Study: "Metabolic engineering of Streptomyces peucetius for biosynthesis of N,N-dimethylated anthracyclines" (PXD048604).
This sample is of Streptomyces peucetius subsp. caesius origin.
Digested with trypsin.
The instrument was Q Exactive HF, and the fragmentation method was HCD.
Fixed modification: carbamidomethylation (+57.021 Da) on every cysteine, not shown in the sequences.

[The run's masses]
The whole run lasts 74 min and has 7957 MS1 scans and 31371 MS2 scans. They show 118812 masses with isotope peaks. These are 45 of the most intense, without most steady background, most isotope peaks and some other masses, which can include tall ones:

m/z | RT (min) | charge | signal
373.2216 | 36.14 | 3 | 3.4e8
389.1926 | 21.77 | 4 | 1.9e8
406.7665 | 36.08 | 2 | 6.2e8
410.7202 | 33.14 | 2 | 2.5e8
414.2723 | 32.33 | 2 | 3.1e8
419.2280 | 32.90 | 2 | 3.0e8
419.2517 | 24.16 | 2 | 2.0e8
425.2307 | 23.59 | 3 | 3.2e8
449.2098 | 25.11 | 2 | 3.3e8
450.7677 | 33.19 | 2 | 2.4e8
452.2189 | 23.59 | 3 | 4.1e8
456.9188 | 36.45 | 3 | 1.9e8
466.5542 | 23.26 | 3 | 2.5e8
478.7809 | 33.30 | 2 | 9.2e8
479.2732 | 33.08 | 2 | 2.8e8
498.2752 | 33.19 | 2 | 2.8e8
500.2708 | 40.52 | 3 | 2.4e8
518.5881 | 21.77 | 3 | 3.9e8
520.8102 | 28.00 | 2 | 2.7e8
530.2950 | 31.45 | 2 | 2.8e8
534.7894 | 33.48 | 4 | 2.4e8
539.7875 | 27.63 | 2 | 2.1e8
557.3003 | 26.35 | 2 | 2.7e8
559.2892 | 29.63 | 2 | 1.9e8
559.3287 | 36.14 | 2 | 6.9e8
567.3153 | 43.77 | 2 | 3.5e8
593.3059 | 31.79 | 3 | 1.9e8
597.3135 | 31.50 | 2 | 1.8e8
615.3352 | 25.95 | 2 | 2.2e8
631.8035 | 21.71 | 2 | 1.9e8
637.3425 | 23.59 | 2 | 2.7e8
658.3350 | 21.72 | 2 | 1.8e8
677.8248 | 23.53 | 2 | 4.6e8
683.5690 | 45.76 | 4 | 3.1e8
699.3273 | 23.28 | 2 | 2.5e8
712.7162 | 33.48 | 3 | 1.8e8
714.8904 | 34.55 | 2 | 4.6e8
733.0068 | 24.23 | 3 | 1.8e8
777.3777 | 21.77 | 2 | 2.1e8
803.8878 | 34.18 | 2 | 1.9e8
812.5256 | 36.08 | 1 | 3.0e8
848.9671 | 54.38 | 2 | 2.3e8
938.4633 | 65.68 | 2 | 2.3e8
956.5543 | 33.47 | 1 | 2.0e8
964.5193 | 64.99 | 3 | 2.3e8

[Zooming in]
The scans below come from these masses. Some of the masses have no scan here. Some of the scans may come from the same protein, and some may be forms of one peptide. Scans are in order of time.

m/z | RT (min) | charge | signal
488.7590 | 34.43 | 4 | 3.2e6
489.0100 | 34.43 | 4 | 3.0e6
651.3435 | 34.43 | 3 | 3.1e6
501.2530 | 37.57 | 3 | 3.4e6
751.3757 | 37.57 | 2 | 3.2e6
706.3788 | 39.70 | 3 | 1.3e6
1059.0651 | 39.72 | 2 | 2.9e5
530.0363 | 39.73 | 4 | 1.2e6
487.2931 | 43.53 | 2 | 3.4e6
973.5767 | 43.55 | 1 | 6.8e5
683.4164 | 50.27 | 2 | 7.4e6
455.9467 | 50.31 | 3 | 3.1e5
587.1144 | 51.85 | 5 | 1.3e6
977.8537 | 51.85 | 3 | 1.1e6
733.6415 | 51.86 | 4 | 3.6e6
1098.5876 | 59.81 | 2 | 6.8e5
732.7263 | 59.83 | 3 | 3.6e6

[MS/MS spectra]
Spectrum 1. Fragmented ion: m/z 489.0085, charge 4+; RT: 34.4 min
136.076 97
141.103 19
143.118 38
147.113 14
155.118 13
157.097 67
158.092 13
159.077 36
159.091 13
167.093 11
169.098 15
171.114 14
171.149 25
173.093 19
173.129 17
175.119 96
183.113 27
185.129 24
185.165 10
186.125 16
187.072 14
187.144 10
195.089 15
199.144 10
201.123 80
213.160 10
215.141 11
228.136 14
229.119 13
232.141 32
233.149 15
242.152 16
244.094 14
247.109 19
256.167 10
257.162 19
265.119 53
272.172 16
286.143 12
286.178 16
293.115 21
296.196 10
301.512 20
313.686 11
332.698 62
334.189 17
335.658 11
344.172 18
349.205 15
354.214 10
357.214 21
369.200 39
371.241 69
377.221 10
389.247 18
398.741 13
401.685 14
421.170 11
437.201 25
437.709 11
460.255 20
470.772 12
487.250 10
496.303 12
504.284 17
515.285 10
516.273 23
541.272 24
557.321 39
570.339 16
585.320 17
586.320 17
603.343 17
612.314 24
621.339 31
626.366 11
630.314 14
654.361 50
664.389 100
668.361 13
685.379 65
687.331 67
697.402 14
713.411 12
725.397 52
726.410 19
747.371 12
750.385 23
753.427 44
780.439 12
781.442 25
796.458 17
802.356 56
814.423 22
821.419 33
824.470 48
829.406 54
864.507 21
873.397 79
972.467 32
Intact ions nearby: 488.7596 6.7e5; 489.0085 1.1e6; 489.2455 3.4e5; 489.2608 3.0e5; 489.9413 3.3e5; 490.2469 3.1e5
First choice: GVAPDRATIVVADGNFHGR as its M+1 isotope (99%)
Source protein: ornithine aminotransferase (rocD, A0ABY6IER2)
Annotation:
157.10: b2
158.09: y1-NH3
175.12: y1
228.14: b3
232.14: y2
244.09: internal ADG
286.14: internal VAD
286.18: internal ATI
335.66: y6-NH3^2
344.17: y6^2
369.20: y3
401.69: y7^2
437.20: y8^2
516.27: y4
541.27: internal PDRAT
630.31: y5
654.36: internal PDRATI
687.33: y6
750.39: b8-H2O
802.36: y7
814.42: y15^2
873.40: y8
972.47: y9

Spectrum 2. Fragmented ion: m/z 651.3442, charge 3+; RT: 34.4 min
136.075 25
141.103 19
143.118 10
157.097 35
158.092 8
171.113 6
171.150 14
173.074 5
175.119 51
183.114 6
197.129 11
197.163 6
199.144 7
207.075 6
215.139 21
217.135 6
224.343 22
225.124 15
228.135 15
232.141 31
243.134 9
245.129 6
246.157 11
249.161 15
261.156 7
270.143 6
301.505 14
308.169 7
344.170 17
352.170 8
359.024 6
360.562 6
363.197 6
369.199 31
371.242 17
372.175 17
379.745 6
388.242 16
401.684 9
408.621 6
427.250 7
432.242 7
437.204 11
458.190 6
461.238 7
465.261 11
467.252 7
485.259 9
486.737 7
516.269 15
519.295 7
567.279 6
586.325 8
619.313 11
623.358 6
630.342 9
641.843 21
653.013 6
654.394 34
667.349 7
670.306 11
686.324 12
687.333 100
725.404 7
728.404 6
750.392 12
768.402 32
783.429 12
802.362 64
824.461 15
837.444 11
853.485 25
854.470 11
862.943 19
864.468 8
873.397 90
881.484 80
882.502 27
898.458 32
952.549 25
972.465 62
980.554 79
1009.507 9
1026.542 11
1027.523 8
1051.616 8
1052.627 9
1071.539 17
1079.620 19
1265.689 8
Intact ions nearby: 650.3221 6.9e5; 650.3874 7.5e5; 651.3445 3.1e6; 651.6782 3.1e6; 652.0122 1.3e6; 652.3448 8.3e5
First choice: GVAPDRATIVVADGNFHGR (99%)
Source protein: ornithine aminotransferase (rocD, A0ABY6IER2)
Annotation:
143.12: internal VA-CO
157.10: b2
158.09: y1-NH3
171.11: internal VA
171.15: internal VV-CO
175.12: y1
197.13: internal TI-H2O
199.14: internal VV
215.14: internal TI
228.14: b3
232.14: y2
344.17: y6^2
352.17: y3-NH3
369.20: y3
401.68: y7^2
432.24: b9-H2O^2
437.20: y8^2
486.74: y9^2
516.27: y4
667.35: b7
670.31: y6-NH3
687.33: y6
750.39: b8-H2O
768.40: b8
802.36: y7
853.49: a9
862.94: y16^2
864.47: b9-NH3
873.40: y8
881.48: b9
898.46: y17^2
972.47: y9
980.55: b10
1071.54: y10
1079.62: b11
1265.69: b13

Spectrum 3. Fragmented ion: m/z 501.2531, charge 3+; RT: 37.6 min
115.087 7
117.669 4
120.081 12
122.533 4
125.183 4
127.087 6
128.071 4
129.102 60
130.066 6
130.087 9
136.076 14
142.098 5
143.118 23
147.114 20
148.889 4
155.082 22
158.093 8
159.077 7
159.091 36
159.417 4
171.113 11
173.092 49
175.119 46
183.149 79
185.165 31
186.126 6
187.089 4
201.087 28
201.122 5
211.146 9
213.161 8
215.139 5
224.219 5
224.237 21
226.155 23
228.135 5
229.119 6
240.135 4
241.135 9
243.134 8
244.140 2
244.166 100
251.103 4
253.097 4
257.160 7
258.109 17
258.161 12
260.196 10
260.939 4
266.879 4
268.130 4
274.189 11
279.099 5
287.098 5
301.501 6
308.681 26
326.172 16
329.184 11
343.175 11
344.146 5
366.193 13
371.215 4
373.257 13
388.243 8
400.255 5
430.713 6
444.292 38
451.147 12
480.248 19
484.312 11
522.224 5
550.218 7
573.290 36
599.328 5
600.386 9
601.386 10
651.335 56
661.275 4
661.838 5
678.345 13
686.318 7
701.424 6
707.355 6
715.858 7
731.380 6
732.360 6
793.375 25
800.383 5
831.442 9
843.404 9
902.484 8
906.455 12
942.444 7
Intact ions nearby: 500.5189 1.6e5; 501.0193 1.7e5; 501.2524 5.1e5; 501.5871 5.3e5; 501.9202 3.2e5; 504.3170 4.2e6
First choice: AEGVWVEDVEGRR (99%)
Source protein: ornithine aminotransferase (rocD, A0ABY6IER2)
Annotation:
158.09: y1-NH3
159.09: Imm-W
173.09: a2
175.12: y1
201.09: b2
258.11: b3
308.68: y5^2
343.18: internal GVW
344.15: internal VED
366.19: y6^2
371.22: y3-NH3
388.24: y3
430.71: y7^2
480.25: y8^2
573.29: y9^2
599.33: y5-NH3
651.34: y11^2
715.86: y12^2
731.38: y6
843.40: y7-NH3

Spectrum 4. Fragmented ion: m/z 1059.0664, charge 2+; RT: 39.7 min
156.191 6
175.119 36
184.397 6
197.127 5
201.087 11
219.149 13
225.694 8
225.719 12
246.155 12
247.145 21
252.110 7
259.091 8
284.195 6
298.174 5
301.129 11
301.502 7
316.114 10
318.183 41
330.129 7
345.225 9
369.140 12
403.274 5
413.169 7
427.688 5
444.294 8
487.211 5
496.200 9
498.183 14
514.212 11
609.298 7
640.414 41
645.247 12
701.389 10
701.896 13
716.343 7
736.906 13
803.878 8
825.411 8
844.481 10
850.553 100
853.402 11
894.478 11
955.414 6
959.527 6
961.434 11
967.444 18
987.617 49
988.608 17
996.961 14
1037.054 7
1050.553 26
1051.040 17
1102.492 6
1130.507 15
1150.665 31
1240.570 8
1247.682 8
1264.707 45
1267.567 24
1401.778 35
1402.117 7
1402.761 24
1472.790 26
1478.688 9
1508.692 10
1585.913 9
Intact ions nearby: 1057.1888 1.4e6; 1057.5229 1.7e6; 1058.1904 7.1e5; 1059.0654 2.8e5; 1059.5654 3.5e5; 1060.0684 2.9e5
First choice: AEETTLAHNYHPLPVVVAR (99%)
Source protein: ornithine aminotransferase (rocD, A0ABY6IER2)
Annotation:
175.12: y1
197.13: internal PV
201.09: b2
246.16: y2
252.11: internal HN
259.09: internal EE
301.13: internal YH
330.13: b3
345.23: y3
413.17: b4-H2O
444.29: y4
514.21: b5-H2O
640.41: y6
701.39: y12^2
701.90: y12^2 13C
716.34: b7
736.91: y13^2
825.41: a8
850.55: y8
853.40: b8
967.44: b9
987.62: y9
1050.55: prec-NH3^2
1130.51: b10
1150.67: y10
1247.68: y11-NH3
1264.71: y11
1267.57: b11
1401.78: y12
1472.79: y13
1585.91: y14

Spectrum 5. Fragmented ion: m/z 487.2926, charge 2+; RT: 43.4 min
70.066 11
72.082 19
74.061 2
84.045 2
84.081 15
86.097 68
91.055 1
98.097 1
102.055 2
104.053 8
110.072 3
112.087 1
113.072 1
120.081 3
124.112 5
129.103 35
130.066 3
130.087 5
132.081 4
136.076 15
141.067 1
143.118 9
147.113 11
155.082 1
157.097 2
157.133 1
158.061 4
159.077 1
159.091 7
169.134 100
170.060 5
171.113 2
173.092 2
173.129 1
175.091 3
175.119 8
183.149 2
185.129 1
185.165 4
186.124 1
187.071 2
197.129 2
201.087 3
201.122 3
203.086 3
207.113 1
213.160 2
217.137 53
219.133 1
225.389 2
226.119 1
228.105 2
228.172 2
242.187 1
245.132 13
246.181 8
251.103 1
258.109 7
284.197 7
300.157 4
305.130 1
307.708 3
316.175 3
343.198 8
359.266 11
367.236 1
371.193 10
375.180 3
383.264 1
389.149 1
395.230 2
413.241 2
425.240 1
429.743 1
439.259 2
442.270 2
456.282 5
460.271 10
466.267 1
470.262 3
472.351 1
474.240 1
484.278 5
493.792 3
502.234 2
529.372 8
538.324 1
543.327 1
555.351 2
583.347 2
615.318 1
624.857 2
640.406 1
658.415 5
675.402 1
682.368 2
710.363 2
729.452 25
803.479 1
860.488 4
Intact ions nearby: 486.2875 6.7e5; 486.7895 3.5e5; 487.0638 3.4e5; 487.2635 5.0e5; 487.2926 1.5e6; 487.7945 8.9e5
First choice: LMAEGILVK (99%)
Source protein: ornithine aminotransferase (rocD, A0ABY6IER2)
Annotation:
72.08: Imm-V
84.05: Imm-E-H2O
84.08: Imm-K-NH3
86.10: Imm-L/I
102.06: Imm-E
104.05: Imm-M
129.10: y1-H2O
130.09: y1-NH3
147.11: y1
217.14: a2
228.17: y2-H2O
245.13: b2
246.18: y2
258.11: internal AEG
284.20: internal GIL
300.16: internal EGI
359.27: y3
371.19: internal AEGI
383.26: internal GILV
389.15: internal MAEG
413.24: internal EGIL
472.35: y4
474.24: a5
502.23: b5
529.37: y5
615.32: b6
640.41: y6-H2O
658.42: y6
729.45: y7
860.49: y8

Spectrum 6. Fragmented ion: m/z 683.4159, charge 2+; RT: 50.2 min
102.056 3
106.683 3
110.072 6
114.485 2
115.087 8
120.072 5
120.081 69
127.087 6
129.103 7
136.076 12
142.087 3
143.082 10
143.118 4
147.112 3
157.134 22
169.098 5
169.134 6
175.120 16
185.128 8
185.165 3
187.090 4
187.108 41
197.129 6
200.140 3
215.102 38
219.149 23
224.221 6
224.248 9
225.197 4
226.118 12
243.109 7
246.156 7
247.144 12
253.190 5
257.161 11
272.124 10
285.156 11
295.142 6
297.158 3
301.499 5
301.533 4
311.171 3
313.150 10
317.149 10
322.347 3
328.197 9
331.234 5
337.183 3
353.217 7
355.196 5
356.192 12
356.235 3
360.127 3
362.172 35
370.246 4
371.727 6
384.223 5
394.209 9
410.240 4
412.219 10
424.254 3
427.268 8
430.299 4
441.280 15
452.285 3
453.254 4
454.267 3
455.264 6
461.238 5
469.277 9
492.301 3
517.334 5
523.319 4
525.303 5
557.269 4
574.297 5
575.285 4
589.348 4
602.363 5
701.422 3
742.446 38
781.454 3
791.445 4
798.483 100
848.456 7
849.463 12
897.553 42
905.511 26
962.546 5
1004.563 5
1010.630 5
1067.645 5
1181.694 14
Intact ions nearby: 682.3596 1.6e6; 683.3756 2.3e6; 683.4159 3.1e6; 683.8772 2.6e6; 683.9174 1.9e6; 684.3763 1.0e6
First choice: ALGGGIVPVSAVVAR (99%)
Source protein: ornithine aminotransferase (rocD, A0ABY6IER2)
Annotation:
157.13: a2
175.12: y1
185.13: b2
246.16: y2
285.16: internal LGGG
328.20: y3-NH3
355.20: internal PVSA
356.19: b5
427.27: y4-NH3
441.28: a6
454.27: internal PVSAV
469.28: b6
602.36: y6
701.42: y7
781.45: y8-NH3
798.48: y8
897.55: y9
1010.63: y10
1067.65: y11
1181.69: y13
Likely interfering peptide: AAEMLGTTPGFLR [z=2] - b2 143.08, b3 272.12, y5 589.35, y7 791.45, y8 848.46

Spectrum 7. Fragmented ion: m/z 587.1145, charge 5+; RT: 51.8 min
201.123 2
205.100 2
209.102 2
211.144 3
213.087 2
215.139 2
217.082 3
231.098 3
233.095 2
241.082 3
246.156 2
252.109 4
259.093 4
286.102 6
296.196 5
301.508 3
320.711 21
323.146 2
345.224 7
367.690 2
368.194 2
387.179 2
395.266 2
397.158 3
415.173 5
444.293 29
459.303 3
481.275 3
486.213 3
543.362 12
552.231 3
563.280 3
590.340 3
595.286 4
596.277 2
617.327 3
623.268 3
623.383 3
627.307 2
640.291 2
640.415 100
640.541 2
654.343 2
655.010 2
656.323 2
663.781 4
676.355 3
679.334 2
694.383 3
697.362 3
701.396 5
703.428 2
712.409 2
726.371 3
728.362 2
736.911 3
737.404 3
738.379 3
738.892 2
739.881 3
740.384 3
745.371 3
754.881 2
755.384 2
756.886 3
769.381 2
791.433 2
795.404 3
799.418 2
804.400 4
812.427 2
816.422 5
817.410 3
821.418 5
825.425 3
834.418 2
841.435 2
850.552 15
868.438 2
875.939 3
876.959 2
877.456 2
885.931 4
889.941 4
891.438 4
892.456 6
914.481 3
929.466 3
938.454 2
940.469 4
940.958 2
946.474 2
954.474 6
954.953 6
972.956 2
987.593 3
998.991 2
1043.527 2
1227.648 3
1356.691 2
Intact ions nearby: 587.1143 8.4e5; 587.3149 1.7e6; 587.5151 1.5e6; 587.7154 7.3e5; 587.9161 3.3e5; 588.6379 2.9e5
Compared with scan 4, this peptide measures about 814.42 Da heavier. The peaks in common include scan 4's y2, y3, y4, y6, y8, y12^2 and y13^2.
First choice: SSEELIRAEETTLAHNYHPLPVVVAR (90%)
Source protein: ornithine aminotransferase (rocD, A0ABY6IER2)
Annotation:
209.10: internal AH
211.14: internal PL
213.09: internal ET-H2O
215.14: internal TL
217.08: internal SE
231.10: internal ET
241.08: internal EE-H2O
246.16: y2
252.11: internal HN
259.09: internal EE
286.10: b3-H2O
296.20: internal PVV
320.71: y6^2
323.15: internal AHN
345.22: y3
395.27: internal PVVV
415.17: internal HNY
444.29: y4
486.21: internal AHNY
543.36: y5
552.23: internal HNYH
623.38: y6-NH3
640.42: y6
701.40: y12^2
736.91: y13^2
756.89: b14-H2O^2
834.42: b15^2
850.55: y8
891.44: b16^2

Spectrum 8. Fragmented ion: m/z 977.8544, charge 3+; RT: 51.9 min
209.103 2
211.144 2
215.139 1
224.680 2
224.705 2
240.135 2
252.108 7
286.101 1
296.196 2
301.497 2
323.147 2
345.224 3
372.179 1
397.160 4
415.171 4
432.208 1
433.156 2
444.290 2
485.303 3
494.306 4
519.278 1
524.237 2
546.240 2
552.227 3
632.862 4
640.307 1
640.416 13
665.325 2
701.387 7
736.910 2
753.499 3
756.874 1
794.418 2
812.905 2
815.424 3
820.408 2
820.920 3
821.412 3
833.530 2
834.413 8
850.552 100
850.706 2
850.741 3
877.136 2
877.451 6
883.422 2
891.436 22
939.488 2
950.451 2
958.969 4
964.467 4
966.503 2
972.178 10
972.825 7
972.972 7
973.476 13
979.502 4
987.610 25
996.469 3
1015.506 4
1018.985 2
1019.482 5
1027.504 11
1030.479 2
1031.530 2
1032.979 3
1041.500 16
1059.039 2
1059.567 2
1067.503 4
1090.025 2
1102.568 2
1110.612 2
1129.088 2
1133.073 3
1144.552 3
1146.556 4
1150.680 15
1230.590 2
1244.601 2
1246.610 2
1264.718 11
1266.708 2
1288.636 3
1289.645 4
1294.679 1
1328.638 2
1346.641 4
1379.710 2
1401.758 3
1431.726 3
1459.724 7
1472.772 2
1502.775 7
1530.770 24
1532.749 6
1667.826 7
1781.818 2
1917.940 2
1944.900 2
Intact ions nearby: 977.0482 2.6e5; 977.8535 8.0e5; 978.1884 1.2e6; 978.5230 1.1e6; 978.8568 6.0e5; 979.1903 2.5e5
Same neutral mass as scan 7, at another charge and at about the same time. The peaks in common include that scan's b15^2, b16^2, y3, y4, y6, y8, y12^2 and y13^2.
First choice: SSEELIRAEETTLAHNYHPLPVVVAR (99%)
Source protein: ornithine aminotransferase (rocD, A0ABY6IER2)
Annotation:
209.10: internal AH
211.14: internal PL
215.14: internal TL
252.11: internal HN
286.10: b3-H2O
296.20: internal PVV
323.15: internal AHN
345.22: y3
372.18: internal EEL
415.17: internal HNY
433.16: b4
444.29: y4
494.31: y9^2
546.24: b5
552.23: internal HNYH
632.86: y11^2
640.42: y6
701.39: y12^2
736.91: y13^2
753.50: y7
756.87: b14-H2O^2
815.42: b7
833.53: y8-NH3
834.41: b15^2
850.55: y8
891.44: b16^2
964.47: b17-NH3^2
972.18: prec-NH3^3
972.97: b17^2
973.48: b17^2 13C
987.61: y9
1015.51: b9
1032.98: b18-NH3^2
1041.50: b18^2
1090.03: b19^2
1144.55: b10
1146.56: b20^2
1150.68: y10
1264.72: y11
1328.64: b12-H2O
1346.64: b12
1401.76: y12
1431.73: a13
1459.72: b13
1502.78: a14
1530.77: b14
1667.83: b15

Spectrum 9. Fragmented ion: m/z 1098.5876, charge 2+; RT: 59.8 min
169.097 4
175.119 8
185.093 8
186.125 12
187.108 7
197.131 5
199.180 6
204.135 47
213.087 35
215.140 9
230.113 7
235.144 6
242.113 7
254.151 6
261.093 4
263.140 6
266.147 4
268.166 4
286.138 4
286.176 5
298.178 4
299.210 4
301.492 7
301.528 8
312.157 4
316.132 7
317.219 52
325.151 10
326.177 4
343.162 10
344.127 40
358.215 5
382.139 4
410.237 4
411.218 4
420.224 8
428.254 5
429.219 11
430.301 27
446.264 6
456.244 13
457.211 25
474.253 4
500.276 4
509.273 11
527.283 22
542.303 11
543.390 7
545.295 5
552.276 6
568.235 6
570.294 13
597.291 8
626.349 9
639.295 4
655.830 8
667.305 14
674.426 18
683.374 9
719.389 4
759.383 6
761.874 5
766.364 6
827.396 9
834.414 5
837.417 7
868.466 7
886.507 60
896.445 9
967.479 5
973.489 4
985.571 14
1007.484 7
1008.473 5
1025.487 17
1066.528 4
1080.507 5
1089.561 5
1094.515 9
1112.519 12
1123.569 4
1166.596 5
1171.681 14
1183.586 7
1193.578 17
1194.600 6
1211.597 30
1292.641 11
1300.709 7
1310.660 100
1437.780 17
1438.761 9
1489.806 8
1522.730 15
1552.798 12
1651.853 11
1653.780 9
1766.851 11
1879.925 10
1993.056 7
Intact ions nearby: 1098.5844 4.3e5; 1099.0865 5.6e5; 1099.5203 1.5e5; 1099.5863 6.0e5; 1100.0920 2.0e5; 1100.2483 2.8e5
First choice: TGTTLAVDHESVVPDMLLLGK (99%)
Source protein: ornithine aminotransferase (rocD, A0ABY6IER2)
Annotation:
185.09: internal PD-CO
186.13: y2-H2O
187.11: y2-NH3
204.14: y2
213.09: internal PD
215.14: internal TL
242.11: b3-H2O
268.17: internal TLA-H2O
286.14: internal AVD
286.18: internal TLA
312.16: internal VPD
317.22: y3
343.16: b4-H2O
344.13: internal PDM
358.22: internal MLL
430.30: y4
456.24: b5-H2O
457.21: internal PDML
474.25: b5
527.28: b6-H2O
543.39: y5
545.30: b6
570.29: internal PDMLL
597.29: b12-H2O^2
626.35: b7-H2O
655.83: b13^2
674.43: y6
683.37: internal PDMLLL
719.39: y13^2
759.38: b8
761.87: b15^2
827.40: b16^2
886.51: y8
896.45: b9
985.57: y9
1007.48: b10-H2O
1025.49: b10
1089.56: prec-H2O^2
1094.52: b11-H2O
1112.52: b11
1171.68: y11
1183.59: a12
1193.58: b12-H2O
1211.60: b12
1292.64: b13-H2O
1300.71: y12
1310.66: b13
1437.78: y13
1522.73: b15
1552.80: y14
1651.85: y15
1653.78: b16
1766.85: b17
1879.93: b18
1993.06: b19

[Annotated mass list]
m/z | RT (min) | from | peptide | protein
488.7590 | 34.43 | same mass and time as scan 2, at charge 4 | GVAPDRATIVVADGNFHGR | rocD
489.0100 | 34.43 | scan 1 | GVAPDRATIVVADGNFHGR as its M+1 isotope | rocD
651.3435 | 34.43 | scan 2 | GVAPDRATIVVADGNFHGR | rocD
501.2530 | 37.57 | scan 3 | AEGVWVEDVEGRR | rocD
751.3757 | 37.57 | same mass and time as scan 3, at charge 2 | AEGVWVEDVEGRR | rocD
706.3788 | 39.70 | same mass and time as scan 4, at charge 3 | AEETTLAHNYHPLPVVVAR | rocD
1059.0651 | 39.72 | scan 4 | AEETTLAHNYHPLPVVVAR | rocD
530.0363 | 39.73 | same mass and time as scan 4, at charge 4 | AEETTLAHNYHPLPVVVAR | rocD
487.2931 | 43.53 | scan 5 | LMAEGILVK | rocD
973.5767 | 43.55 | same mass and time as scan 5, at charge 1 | LMAEGILVK | rocD
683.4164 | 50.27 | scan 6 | ALGGGIVPVSAVVAR | rocD
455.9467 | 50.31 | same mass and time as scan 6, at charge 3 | ALGGGIVPVSAVVAR | rocD
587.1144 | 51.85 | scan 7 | SSEELIRAEETTLAHNYHPLPVVVAR | rocD
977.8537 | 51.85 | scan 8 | SSEELIRAEETTLAHNYHPLPVVVAR | rocD
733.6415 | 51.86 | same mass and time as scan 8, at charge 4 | SSEELIRAEETTLAHNYHPLPVVVAR | rocD
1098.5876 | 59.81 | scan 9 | TGTTLAVDHESVVPDMLLLGK | rocD
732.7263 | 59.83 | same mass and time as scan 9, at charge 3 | TGTTLAVDHESVVPDMLLLGK | rocD

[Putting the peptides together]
- Scans 1, 2, 3, 4, 5, 6, 7, 8 and 9: 7 peptides of ornithine aminotransferase (rocD, A0ABY6IER2). These scans cover residues 11-49, 134-152, 243-278 and 367-375 of its 407 residues.